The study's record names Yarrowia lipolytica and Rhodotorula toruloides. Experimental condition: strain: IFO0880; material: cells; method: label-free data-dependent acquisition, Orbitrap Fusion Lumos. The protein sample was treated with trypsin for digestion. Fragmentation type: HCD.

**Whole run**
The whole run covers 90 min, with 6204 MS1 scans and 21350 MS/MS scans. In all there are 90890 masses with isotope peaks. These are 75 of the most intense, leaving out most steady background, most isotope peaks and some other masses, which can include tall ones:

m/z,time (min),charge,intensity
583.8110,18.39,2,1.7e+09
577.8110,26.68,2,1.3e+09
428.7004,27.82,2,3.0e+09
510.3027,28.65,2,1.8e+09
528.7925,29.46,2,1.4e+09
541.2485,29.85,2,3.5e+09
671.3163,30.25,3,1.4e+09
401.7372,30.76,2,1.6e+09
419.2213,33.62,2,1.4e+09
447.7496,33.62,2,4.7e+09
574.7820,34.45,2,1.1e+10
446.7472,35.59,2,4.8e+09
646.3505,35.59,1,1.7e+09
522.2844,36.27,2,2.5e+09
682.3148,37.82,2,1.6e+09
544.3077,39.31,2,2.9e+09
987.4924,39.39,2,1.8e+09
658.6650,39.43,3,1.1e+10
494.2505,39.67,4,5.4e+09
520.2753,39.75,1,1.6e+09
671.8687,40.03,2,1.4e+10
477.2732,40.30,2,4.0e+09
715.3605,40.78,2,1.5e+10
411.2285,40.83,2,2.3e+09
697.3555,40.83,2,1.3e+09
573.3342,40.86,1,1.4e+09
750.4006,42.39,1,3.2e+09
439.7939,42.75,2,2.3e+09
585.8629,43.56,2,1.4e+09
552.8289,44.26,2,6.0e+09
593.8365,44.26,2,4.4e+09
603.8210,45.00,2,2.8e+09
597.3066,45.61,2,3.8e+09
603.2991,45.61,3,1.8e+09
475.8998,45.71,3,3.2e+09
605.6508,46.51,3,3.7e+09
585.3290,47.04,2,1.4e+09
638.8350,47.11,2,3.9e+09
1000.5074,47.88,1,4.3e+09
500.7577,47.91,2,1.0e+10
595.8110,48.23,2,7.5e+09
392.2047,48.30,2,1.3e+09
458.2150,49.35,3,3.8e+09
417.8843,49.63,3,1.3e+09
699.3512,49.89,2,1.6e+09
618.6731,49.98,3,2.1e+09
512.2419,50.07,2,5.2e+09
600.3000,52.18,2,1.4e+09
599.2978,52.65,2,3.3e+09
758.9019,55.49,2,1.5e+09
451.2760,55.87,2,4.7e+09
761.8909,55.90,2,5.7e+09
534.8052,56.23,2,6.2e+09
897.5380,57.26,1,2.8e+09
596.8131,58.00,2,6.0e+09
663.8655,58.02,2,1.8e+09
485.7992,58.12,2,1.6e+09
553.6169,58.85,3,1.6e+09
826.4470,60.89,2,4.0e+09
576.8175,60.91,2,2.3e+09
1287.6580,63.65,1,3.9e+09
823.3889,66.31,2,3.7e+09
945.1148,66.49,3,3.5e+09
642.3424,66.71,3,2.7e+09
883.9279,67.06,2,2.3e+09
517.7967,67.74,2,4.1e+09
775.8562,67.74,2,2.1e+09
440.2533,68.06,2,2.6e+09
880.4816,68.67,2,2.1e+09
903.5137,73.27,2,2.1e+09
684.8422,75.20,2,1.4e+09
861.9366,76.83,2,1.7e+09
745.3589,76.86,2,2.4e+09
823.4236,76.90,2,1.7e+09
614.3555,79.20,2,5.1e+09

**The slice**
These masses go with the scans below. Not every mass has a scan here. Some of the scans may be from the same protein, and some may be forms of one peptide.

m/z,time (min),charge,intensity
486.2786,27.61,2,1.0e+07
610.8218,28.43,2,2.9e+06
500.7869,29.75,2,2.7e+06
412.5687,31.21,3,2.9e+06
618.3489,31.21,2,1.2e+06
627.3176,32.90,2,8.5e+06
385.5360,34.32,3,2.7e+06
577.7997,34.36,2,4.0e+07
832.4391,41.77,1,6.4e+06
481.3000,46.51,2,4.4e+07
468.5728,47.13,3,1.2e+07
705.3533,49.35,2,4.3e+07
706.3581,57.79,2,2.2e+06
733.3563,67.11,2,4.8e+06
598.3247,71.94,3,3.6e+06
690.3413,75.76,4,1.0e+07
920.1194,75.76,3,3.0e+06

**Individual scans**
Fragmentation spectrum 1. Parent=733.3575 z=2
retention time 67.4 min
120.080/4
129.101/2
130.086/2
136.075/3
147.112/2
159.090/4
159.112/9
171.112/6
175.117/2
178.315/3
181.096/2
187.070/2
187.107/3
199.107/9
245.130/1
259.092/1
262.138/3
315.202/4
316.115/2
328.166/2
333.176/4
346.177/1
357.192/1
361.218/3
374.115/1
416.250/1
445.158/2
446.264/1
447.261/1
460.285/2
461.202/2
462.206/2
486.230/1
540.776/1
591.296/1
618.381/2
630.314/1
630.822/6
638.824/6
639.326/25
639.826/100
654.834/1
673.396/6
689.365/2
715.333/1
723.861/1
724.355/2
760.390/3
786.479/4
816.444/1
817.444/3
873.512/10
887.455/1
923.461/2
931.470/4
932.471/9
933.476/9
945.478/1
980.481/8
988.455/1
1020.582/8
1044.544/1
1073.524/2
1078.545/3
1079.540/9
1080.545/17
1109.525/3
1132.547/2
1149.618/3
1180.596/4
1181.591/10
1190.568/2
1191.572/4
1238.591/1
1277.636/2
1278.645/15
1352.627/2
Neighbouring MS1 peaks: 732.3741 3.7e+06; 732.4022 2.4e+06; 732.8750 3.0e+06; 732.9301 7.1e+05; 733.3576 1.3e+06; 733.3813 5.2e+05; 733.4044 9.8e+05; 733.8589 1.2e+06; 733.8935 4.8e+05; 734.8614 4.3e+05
Candidate peptides:
  LGWEGYASWTPAK (prob. 0.90)
Annotated peaks: 147.112: y1, 315.202: y3, 416.250: y4, 689.365: y6, 760.390: y7, 923.461: y8, 980.481: y9, 1109.525: y10, 1352.627: y12, 171.112: b2, 357.192: b3, 486.230: b4, 129.101: y1-H2O, 130.086: y1-NH3, 724.355: parent-H2O²⁺, 136.075: imm(Y), 159.090: imm(W)

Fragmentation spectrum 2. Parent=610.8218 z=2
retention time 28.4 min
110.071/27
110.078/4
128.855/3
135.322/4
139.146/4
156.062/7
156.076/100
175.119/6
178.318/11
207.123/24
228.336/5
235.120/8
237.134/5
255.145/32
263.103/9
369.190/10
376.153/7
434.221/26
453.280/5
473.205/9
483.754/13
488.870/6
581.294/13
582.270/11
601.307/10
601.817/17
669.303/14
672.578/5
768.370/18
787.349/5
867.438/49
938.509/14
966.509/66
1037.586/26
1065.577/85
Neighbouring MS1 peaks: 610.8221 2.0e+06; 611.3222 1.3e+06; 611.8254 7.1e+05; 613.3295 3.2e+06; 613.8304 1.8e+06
Candidate peptides:
  RPDGNEVVVVH (prob. 0.99)
Annotated peaks: 156.076: y1, 255.145: y2, 453.280: y4, 369.190: b3, 669.303: b6, 768.370: b7, 867.438: b8, 434.221: b8²⁺, 966.509: b9, 483.754: b9²⁺, 1065.577: b10, 237.134: b2-NH3, 938.509: a9, 1037.586: a10, 601.817: parent-H2O²⁺, 110.071: imm(H)

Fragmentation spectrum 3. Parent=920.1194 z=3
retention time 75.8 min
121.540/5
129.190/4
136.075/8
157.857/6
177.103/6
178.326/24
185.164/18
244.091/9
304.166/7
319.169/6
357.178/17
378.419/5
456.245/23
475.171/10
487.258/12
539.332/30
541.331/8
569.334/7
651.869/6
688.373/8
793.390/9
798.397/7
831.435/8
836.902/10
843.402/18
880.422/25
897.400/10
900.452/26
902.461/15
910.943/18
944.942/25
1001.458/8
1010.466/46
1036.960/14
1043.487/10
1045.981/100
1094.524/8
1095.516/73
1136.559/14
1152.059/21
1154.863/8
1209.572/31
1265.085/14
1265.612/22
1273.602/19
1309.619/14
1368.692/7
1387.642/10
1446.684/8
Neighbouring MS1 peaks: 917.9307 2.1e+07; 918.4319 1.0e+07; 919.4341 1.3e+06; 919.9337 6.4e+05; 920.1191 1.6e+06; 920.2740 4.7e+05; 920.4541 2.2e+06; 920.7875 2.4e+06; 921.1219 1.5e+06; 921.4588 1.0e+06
Candidate peptides:
  LVQDLVAMESSYINTGHPDFISGHK (prob. 0.99)
Annotated peaks: 688.373: y6, 900.452: y8, 1094.524: y10, 1309.619: y12, 793.390: y14²⁺, 836.902: y15²⁺, 880.422: y16²⁺, 944.942: y17²⁺, 1010.466: y18²⁺, 1045.981: y19²⁺, 1095.516: y20²⁺, 1152.059: y21²⁺, 1273.602: y23²⁺, 456.245: b4, 569.334: b5, 1209.572: b22²⁺, 1001.458: y18-H2O²⁺, 1036.960: y19-H2O²⁺, 1265.085: y23-NH3²⁺, 185.164: a2, 541.331: a5, 244.091: QD internal, 357.178: QDL internal, 136.075: imm(Y)

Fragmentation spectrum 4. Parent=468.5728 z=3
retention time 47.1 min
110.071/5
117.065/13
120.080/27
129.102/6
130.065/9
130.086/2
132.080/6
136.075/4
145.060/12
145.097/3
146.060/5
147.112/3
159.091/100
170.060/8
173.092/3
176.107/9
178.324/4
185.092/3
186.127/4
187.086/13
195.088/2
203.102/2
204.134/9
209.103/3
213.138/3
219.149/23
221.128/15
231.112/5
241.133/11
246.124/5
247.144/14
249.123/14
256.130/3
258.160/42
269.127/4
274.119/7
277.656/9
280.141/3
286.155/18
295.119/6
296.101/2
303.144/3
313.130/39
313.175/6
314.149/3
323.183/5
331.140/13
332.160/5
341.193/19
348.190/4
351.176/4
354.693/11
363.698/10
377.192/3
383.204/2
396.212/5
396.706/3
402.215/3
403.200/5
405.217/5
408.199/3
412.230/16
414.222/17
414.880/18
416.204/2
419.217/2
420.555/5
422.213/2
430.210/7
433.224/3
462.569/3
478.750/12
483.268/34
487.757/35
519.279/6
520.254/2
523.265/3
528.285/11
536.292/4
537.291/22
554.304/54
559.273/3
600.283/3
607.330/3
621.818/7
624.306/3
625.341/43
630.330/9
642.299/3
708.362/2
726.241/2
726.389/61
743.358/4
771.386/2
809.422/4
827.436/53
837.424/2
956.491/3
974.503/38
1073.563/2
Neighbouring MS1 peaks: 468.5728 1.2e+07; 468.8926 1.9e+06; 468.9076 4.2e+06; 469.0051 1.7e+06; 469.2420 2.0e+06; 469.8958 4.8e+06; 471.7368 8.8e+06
Candidate peptides: no confident match

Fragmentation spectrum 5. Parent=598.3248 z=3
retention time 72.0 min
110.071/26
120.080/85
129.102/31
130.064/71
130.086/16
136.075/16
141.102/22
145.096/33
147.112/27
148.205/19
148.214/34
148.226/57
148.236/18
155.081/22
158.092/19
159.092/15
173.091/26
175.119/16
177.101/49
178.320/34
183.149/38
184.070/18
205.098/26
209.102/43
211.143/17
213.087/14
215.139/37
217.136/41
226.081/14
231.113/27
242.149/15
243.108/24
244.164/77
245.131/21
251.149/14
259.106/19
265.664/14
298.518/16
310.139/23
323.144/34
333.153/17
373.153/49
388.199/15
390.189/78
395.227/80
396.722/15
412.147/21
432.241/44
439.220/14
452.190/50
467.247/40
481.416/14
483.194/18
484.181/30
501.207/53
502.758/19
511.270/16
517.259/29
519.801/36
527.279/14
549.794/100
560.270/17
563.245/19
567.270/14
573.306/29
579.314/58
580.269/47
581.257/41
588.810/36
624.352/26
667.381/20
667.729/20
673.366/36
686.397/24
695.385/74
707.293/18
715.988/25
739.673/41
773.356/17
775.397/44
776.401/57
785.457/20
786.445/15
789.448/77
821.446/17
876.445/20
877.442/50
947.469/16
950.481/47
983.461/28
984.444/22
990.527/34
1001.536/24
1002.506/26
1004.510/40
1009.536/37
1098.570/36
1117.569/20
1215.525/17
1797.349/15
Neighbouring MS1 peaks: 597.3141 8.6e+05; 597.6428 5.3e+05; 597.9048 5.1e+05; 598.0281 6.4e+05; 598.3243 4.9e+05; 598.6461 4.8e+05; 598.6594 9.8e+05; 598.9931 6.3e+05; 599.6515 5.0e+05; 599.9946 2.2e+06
Candidate peptides:
  APIYHLPPDPLFPSTK (prob. 0.90)
Annotated peaks: 147.112: y1, 432.241: y4, 579.314: y5, 789.448: y7, 395.227: y7²⁺, 1001.536: y9, 1098.570: y10, 549.794: y10²⁺, 695.385: b6, 396.722: b7²⁺, 1004.510: b9, 502.758: b9²⁺, 129.102: y1-H2O, 130.086: y1-NH3, 159.092: y3-H2O²⁺, 141.102: a2, 310.139: PPD internal, 624.352: PIYHL internal, 110.071: imm(H), 120.080: imm(F), 136.075: imm(Y)

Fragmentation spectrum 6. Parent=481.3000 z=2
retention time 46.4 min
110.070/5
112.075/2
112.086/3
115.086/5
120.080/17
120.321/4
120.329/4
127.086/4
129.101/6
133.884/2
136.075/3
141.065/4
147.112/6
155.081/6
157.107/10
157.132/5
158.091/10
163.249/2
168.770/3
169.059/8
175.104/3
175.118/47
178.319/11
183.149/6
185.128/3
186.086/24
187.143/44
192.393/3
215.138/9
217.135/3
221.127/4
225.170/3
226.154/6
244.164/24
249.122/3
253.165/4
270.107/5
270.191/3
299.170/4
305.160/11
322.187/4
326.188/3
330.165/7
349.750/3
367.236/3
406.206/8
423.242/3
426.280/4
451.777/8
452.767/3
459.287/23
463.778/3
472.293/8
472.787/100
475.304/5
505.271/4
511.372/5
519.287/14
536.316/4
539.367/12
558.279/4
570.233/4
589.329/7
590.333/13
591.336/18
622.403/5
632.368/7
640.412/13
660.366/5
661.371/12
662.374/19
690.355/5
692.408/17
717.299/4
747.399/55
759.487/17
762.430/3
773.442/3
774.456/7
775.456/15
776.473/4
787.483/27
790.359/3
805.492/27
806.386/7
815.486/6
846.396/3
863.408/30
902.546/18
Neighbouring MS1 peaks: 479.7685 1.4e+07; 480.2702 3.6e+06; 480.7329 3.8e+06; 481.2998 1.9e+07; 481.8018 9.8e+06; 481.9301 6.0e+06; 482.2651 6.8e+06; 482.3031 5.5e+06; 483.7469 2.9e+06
Candidate peptides:
  RLGVITFR (prob. 0.99)
Annotated peaks: 175.118: y1, 322.187: y2, 423.242: y3, 536.316: y4, 692.408: y6, 805.492: y7, 270.191: b2, 426.280: b4, 539.367: b5, 640.412: b6, 787.483: b7, 157.107: y1-H2O, 158.091: y1-NH3, 305.160: y2-NH3, 406.206: y3-NH3, 519.287: y4-NH3, 253.165: b2-NH3, 622.403: b6-H2O, 511.372: a5, 759.487: a7, 472.293: parent-H2O²⁺, 472.787: parent-NH3²⁺, 112.086: imm(R-NH3), 120.080: imm(F)

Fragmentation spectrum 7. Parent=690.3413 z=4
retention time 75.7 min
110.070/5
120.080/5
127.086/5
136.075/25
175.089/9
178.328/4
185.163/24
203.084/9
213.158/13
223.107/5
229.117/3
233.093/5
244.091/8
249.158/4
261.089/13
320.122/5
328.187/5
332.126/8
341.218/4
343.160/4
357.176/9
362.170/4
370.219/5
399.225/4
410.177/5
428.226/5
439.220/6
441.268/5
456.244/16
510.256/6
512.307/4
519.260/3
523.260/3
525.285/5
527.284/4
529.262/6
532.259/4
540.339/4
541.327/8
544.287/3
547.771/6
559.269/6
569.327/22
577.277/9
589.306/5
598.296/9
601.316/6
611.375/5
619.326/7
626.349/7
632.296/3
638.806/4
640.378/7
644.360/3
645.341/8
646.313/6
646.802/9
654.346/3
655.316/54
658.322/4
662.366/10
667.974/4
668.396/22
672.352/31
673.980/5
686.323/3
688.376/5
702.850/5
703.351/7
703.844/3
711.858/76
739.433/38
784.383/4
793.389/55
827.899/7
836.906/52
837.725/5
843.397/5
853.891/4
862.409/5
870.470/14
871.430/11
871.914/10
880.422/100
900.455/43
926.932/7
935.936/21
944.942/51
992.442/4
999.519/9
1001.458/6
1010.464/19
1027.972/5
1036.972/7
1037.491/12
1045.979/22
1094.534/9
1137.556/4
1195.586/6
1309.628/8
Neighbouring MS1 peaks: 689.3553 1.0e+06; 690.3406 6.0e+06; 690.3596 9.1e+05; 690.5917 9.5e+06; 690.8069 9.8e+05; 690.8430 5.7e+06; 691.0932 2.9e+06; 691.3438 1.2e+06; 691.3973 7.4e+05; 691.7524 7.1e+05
Same neutral mass as scan 3, in a different charge state and at about the same time. The peaks in common include scan 3's y10, y12, y14²⁺, y15²⁺, y16²⁺, y17²⁺, y18²⁺ and y19²⁺.
Candidate peptides:
  LVQDLVAMESSYINTGHPDFISGHK (prob. 0.99)
Annotated peaks: 428.226: y4, 688.376: y6, 900.455: y8, 519.260: y9²⁺, 1094.534: y10, 547.771: y10²⁺, 1195.586: y11, 598.296: y11²⁺, 1309.628: y12, 655.316: y12²⁺, 711.858: y13²⁺, 793.389: y14²⁺, 529.262: y14³⁺, 836.906: y15²⁺, 880.422: y16²⁺, 944.942: y17²⁺, 1010.464: y18²⁺, 673.980: y18³⁺, 1045.979: y19²⁺, 213.158: b2, 341.218: b3, 456.244: b4, 569.327: b5, 668.396: b6, 739.433: b7, 870.470: b8, 999.519: b9, 510.256: y9-H2O²⁺, 646.313: y12-H2O²⁺, 646.802: y12-NH3²⁺, 702.850: y13-H2O²⁺, 703.351: y13-NH3²⁺, 784.383: y14-H2O²⁺, 827.899: y15-H2O²⁺, 871.914: y16-NH3²⁺, 935.936: y17-H2O²⁺, 1001.458: y18-H2O²⁺, 1036.972: y19-H2O²⁺, 439.220: b4-NH3, 185.163: a2, 175.089: AM-CO internal, 203.084: AM internal, 229.117: DL internal, 233.093: ME-CO internal, 244.091: QD internal, 261.089: ME internal, 328.187: DLV internal, 332.126: AME internal, 343.160: VQD internal, 357.176: QDL internal, 399.225: DLVA internal, 410.177: NTGH internal, 110.070: imm(H), 120.080: imm(F), 136.075: imm(Y)

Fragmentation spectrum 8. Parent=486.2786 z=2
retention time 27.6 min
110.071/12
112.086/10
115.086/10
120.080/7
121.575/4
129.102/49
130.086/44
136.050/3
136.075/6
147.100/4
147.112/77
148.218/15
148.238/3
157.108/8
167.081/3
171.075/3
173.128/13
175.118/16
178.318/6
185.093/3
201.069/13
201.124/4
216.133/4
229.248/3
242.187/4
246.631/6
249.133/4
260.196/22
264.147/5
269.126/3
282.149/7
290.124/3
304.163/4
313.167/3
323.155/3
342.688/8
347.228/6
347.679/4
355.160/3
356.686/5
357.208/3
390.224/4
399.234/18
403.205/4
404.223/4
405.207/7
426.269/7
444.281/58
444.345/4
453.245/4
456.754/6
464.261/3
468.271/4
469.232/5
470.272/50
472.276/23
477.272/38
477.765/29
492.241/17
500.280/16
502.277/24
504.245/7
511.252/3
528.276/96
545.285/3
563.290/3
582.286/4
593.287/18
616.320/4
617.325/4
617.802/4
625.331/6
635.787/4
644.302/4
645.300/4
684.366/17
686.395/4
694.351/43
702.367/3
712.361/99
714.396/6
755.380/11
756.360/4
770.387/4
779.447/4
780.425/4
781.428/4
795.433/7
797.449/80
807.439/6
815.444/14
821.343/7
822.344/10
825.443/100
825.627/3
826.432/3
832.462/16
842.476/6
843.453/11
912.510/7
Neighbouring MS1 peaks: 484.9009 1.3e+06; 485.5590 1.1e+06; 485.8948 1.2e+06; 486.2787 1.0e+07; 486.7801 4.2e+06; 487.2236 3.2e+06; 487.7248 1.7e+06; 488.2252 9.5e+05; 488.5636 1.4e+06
Candidate peptides:
  RIEEPSLK (prob. 0.99)
Annotated peaks: 147.112: y1, 260.196: y2, 347.228: y3, 444.281: y4, 702.367: y6, 815.444: y7, 399.234: b3, 528.276: b4, 625.331: b5, 313.167: b5²⁺, 712.361: b6, 356.686: b6²⁺, 825.443: b7, 129.102: y1-H2O, 130.086: y1-NH3, 242.187: y2-H2O, 426.269: y4-H2O, 511.252: b4-NH3, 304.163: b5-H2O²⁺, 694.351: b6-H2O, 347.679: b6-H2O²⁺, 807.439: b7-H2O, 404.223: b7-H2O²⁺, 500.280: a4, 684.366: a6, 797.449: a7, 477.272: parent-H2O²⁺, 477.765: parent-NH3²⁺, 167.081: PS-H2O internal, 173.128: SL-CO internal, 185.093: PS internal, 201.124: SL internal, 112.086: imm(R-NH3)

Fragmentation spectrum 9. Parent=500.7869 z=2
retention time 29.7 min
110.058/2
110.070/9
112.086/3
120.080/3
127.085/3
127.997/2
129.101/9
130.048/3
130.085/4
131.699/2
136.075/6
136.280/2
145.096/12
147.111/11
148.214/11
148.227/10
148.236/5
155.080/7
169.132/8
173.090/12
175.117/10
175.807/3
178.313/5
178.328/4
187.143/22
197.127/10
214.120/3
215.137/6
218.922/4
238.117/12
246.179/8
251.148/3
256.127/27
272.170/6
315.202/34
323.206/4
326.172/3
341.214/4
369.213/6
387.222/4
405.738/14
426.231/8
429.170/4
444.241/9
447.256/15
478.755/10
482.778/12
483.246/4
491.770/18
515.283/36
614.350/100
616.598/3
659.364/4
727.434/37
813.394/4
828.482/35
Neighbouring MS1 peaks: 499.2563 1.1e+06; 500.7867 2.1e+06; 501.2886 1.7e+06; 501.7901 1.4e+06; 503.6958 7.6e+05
Candidate peptides:
  ATTIVAEPAK (prob. 0.99)
Annotated peaks: 147.111: y1, 315.202: y3, 444.241: y4, 515.283: y5, 614.350: y6, 727.434: y7, 828.482: y8, 173.090: b2, 387.222: b4, 129.101: y1-H2O, 130.085: y1-NH3, 426.231: y4-H2O, 405.738: y8-H2O²⁺, 155.080: b2-H2O, 256.127: b3-H2O, 369.213: b4-H2O, 145.096: a2, 187.143: TI-CO internal, 197.127: TI-H2O internal, 215.137: TI internal

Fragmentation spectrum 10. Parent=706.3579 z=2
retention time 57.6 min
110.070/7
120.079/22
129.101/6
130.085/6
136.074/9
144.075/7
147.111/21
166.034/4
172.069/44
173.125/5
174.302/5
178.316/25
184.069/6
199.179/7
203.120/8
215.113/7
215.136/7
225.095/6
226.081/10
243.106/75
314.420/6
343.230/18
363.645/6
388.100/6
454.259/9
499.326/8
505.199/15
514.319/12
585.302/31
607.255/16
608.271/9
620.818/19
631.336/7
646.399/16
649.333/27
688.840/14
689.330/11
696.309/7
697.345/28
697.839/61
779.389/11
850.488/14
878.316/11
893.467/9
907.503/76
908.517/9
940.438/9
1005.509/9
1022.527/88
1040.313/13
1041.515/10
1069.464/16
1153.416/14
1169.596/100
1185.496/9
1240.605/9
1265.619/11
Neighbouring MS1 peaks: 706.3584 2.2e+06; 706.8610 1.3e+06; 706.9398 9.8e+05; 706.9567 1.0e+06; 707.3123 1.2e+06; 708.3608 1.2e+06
Candidate peptides:
  NGAFDGGFFRPVK (prob. 0.99)
Annotated peaks: 147.111: y1, 343.230: y3, 499.326: y4, 646.399: y5, 850.488: y7, 907.503: y8, 454.259: y8²⁺, 1022.527: y9, 1169.596: y10, 585.302: y10²⁺, 620.818: y11²⁺, 649.333: y12²⁺, 172.069: b2, 243.106: b3, 505.199: b5, 1069.464: b10, 129.101: y1-H2O, 130.085: y1-NH3, 1005.509: y9-NH3, 225.095: b3-H2O, 226.081: b3-NH3, 144.075: a2, 215.113: a3, 697.345: parent-H2O²⁺, 697.839: parent-NH3²⁺, 120.079: imm(F)

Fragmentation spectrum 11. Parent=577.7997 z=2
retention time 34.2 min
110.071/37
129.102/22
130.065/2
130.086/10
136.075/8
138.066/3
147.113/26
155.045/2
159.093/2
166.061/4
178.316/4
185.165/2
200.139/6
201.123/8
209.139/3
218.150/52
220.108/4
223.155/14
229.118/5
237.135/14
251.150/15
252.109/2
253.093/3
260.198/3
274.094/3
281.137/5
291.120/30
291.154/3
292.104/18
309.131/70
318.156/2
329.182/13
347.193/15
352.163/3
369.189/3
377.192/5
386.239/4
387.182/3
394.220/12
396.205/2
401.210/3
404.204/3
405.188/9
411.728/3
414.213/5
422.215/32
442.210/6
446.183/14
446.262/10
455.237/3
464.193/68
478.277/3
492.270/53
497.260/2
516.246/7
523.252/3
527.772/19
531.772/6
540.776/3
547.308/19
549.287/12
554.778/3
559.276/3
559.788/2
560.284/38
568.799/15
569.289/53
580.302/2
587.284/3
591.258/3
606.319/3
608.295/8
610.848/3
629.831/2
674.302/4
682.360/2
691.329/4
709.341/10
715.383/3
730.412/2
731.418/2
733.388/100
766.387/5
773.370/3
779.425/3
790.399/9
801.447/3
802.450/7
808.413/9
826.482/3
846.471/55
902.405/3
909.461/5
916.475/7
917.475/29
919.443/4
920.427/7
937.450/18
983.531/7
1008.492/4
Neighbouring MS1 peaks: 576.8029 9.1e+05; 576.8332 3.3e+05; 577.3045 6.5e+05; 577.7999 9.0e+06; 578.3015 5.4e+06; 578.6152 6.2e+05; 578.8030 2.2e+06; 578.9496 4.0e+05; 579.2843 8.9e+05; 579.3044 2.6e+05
Candidate peptides:
  GNHIWTVEAK (prob. 0.99)
Annotated peaks: 147.113: y1, 218.150: y2, 347.193: y3, 446.262: y4, 547.308: y5, 733.388: y6, 846.471: y7, 983.531: y8, 492.270: y8²⁺, 549.287: y9²⁺, 309.131: b3, 422.215: b4, 608.295: b5, 709.341: b6, 808.413: b7, 937.450: b8, 1008.492: b9, 129.102: y1-H2O, 130.086: y1-NH3, 200.139: y2-H2O, 201.123: y2-NH3, 329.182: y3-H2O, 715.383: y6-H2O, 540.776: y9-NH3²⁺, 155.045: b2-NH3, 291.120: b3-H2O, 292.104: b3-NH3, 404.204: b4-H2O, 405.188: b4-NH3, 691.329: b6-H2O, 790.399: b7-H2O, 919.443: b8-H2O, 920.427: b8-NH3, 281.137: a3, 394.220: a4, 580.302: a5, 909.461: a8, 568.799: parent-H2O²⁺, 569.289: parent-NH3²⁺, 223.155: HI-CO internal, 229.118: VE internal, 251.150: HI internal, 252.109: NH internal, 516.246: WTVE internal, 110.071: imm(H), 159.093: imm(W)

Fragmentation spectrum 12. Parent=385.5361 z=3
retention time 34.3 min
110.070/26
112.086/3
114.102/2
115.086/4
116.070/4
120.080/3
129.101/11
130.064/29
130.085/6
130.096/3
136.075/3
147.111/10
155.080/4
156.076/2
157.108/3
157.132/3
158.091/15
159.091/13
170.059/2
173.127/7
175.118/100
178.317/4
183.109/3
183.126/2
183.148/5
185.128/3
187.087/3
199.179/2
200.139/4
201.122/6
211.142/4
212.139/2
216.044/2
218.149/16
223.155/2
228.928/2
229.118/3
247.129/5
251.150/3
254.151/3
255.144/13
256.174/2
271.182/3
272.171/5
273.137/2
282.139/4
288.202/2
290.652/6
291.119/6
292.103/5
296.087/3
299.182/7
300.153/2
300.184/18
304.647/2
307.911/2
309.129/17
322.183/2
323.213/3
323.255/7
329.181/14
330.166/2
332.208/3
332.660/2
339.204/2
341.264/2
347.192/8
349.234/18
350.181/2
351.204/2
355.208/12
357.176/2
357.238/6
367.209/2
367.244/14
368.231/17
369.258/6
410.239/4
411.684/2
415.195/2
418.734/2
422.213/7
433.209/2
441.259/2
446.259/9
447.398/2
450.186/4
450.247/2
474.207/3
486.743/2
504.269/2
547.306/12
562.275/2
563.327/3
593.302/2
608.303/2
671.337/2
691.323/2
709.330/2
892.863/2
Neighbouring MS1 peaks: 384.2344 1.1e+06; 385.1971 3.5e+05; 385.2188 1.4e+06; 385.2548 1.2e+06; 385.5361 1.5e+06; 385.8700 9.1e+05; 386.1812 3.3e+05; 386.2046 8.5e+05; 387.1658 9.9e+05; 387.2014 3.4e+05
The same neutral mass as scan 11, at another charge and at about the same time. Recurring here: that scan's b3, b4, b6, y1, y2, y3, y4 and y5.
Candidate peptides:
  GNHIWTVEAK (prob. 0.99)
Annotated peaks: 147.111: y1, 218.149: y2, 347.192: y3, 446.259: y4, 547.306: y5, 309.129: b3, 422.213: b4, 304.647: b5²⁺, 709.330: b6, 129.101: y1-H2O, 130.085: y1-NH3, 200.139: y2-H2O, 201.122: y2-NH3, 329.181: y3-H2O, 330.166: y3-NH3, 291.119: b3-H2O, 292.103: b3-NH3, 691.323: b6-H2O, 300.153: VEA internal, 110.070: imm(H), 159.091: imm(W)

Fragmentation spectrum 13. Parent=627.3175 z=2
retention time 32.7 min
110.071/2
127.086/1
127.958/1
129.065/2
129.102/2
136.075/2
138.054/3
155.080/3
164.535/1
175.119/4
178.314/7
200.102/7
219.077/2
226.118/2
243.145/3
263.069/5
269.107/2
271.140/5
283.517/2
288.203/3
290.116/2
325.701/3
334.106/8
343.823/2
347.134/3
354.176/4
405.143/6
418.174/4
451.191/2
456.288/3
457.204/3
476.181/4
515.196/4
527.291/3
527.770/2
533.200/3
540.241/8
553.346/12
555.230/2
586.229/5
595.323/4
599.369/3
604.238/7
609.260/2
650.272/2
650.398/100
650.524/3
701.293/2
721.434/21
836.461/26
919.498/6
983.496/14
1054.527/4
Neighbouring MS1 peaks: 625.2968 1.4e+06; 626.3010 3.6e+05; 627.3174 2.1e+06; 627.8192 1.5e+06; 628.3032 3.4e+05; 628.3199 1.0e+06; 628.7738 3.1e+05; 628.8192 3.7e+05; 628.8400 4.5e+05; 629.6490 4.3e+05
Candidate peptides:
  GAAAM(ox)DAPPPALR (prob. 0.99)
Annotated peaks: 175.119: y1, 288.203: y2, 456.288: y4, 553.346: y5, 650.398: y6, 325.701: y6²⁺, 721.434: y7, 836.461: y8, 983.496: y9, 1054.527: y10, 527.770: y10²⁺, 129.065: b2, 200.102: b3, 271.140: b4, 418.174: b5, 533.200: b6, 604.238: b7, 701.293: b8, 919.498: y9-CH4SO, 354.176: b5-CH4SO, 515.196: b6-H2O, 540.241: b7-CH4SO, 586.229: b7-H2O, 243.145: a4, 219.077: AM(ox) internal, 263.069: M(ox)D internal, 290.116: AAM(ox) internal, 334.106: AM(ox)D internal, 405.143: AAM(ox)D internal

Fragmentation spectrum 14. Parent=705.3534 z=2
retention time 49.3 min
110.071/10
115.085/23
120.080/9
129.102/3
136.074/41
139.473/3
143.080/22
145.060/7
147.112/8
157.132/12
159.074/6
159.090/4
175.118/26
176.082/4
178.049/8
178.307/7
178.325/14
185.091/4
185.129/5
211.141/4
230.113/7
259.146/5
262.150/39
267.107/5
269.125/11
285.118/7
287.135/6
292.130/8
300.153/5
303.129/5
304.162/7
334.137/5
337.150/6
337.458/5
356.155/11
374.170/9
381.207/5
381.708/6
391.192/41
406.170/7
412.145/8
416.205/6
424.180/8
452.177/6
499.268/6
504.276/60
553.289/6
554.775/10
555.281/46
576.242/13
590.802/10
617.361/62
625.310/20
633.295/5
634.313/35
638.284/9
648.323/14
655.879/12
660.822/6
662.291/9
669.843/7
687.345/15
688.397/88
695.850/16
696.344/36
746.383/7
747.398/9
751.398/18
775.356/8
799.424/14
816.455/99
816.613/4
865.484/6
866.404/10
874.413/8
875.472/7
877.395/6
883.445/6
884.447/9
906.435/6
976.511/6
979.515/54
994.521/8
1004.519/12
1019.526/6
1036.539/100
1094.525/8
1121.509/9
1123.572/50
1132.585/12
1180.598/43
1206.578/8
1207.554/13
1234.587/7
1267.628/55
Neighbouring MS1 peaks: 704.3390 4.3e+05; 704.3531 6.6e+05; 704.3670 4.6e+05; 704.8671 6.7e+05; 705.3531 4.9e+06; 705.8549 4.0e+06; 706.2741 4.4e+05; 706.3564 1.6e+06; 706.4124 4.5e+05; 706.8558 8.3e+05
Candidate peptides:
  AASGSGYQALLESR (prob. 0.99)
Annotated peaks: 175.118: y1, 262.150: y2, 391.192: y3, 504.276: y4, 617.361: y5, 688.397: y6, 816.455: y7, 979.515: y8, 1036.539: y9, 1123.572: y10, 1180.598: y11, 590.802: y11²⁺, 1267.628: y12, 634.313: y12²⁺, 669.843: y13²⁺, 143.080: b2, 230.113: b3, 287.135: b4, 374.170: b5, 906.435: b10, 1019.526: b11, 799.424: y7-NH3, 553.289: y10-H2O²⁺, 625.310: y12-H2O²⁺, 660.822: y13-H2O²⁺, 269.125: b4-H2O, 356.155: b5-H2O, 576.242: b7-H2O, 115.085: a2, 696.344: parent-H2O²⁺, 145.060: SG internal, 157.132: AL-CO internal, 159.074: AS internal, 185.129: AL internal, 292.130: YQ internal, 303.129: ASGS internal, 136.074: imm(Y)

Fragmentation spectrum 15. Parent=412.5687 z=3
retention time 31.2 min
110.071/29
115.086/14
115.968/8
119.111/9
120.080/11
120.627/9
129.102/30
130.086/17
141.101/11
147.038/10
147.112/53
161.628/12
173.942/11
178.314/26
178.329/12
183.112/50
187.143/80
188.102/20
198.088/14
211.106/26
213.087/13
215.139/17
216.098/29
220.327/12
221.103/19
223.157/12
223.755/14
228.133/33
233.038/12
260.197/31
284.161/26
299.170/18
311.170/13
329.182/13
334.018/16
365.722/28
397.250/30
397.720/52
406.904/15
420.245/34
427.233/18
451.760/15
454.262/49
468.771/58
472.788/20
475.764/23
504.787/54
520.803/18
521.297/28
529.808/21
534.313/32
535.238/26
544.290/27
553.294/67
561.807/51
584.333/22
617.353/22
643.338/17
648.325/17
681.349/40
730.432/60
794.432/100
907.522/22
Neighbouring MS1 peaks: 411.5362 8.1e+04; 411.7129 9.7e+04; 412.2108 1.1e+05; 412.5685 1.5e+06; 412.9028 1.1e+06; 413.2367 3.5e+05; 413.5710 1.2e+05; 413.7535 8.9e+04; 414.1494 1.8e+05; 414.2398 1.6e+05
Candidate peptides:
  LNTILM(ox)HHIK (prob. 0.99)
Annotated peaks: 147.112: y1, 260.197: y2, 397.250: y3, 534.313: y4, 681.349: y5, 794.432: y6, 397.720: y6²⁺, 907.522: y7, 454.262: y7²⁺, 504.787: y8²⁺, 561.807: y9²⁺, 228.133: b2, 329.182: b3, 129.102: y1-H2O, 130.086: y1-NH3, 617.353: y5-CH4SO, 730.432: y6-CH4SO, 365.722: y6-CH4SO²⁺, 472.788: y8-CH4SO²⁺, 529.808: y9-CH4SO²⁺, 553.294: y9-NH3²⁺, 211.106: b2-NH3, 311.170: b3-H2O, 187.143: TI-CO internal, 188.102: NT-CO internal, 198.088: NT-H2O internal, 215.139: TI internal, 216.098: NT internal, 110.071: imm(H)

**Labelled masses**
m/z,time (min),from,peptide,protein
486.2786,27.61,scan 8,RIEEPSLK,Vacuolar protein sorting-associated protein 1 (A0A0K3CH27)
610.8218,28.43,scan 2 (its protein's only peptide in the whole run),RPDGNEVVVVH,Vacuolar sorting protein Vps3844 C-terminal domain-containing protein (A0A0K3C5L4) (rests on one peptide)
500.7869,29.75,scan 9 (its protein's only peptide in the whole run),ATTIVAEPAK,Proteophosphoglycan ppg4 (A0A0K3CFC1) (rests on one peptide)
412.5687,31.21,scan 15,LNTILM(ox)HHIK,Vacuolar protein sorting-associated protein 1 (A0A0K3CH27)
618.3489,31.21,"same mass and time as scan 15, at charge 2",LNTILM(ox)HHIK,Vacuolar protein sorting-associated protein 1 (A0A0K3CH27)
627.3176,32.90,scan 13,GAAAM(ox)DAPPPALR,Vacuolar protein sorting-associated protein 1 (A0A0K3CH27)
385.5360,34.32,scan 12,GNHIWTVEAK,BY PROTMAP: gi|647398612|emb|CDR42669.1| RHTO0S07e02762g2_1 [Rhodosporidium toruloides] (A0A0K3CFU7)
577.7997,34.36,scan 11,GNHIWTVEAK,BY PROTMAP: gi|647398612|emb|CDR42669.1| RHTO0S07e02762g2_1 [Rhodosporidium toruloides] (A0A0K3CFU7)
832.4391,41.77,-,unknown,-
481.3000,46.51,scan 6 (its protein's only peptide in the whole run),RLGVITFR,GDP-mannose transporter (A0A0K3C9F4) (rests on one peptide)
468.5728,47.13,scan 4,unknown,-
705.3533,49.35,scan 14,AASGSGYQALLESR,BY PROTMAP: gi|647398612|emb|CDR42669.1| RHTO0S07e02762g2_1 [Rhodosporidium toruloides] (A0A0K3CFU7)
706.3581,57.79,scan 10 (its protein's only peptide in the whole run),NGAFDGGFFRPVK,Uncharacterized protein (A0A2T0ADB6) (rests on one peptide)
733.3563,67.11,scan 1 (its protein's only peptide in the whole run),LGWEGYASWTPAK,BY PROTMAP: gi|472582588|gb|EMS20266.1| translocation protein SEC63 [Rhodosporidium toruloides NP11] gi|647399092|emb|CDR43531.1| RHTO0S08e02718g1_1 [Rhodosporidium toruloides] (A0A0K3CEI6) (rests on one peptide)
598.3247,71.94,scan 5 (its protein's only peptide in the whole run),APIYHLPPDPLFPSTK,Selenoprotein O (A0A061AQ77) (rests on one peptide)
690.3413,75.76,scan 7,LVQDLVAMESSYINTGHPDFISGHK,Vacuolar protein sorting-associated protein 1 (A0A0K3CH27)
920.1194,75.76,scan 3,LVQDLVAMESSYINTGHPDFISGHK,Vacuolar protein sorting-associated protein 1 (A0A0K3CH27)

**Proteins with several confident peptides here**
- Scans 3, 7, 8, 13 and 15: 4 peptides of Vacuolar protein sorting-associated protein 1 (FGENESH: predicted gene_7.143, A0A0K3CH27). These scans cover residues 303-312, 439-446, 497-521 and 590-602 of its 702 residues.
- Scans 11, 12 and 14: 2 peptides of BY PROTMAP: gi|647398612|emb|CDR42669.1| RHTO0S07e02762g2_1 [Rhodosporidium toruloides] (FGENESH: predicted gene_7.59, A0A0K3CFU7). These scans cover residues 882-895 and 1057-1066 of its 1399 residues.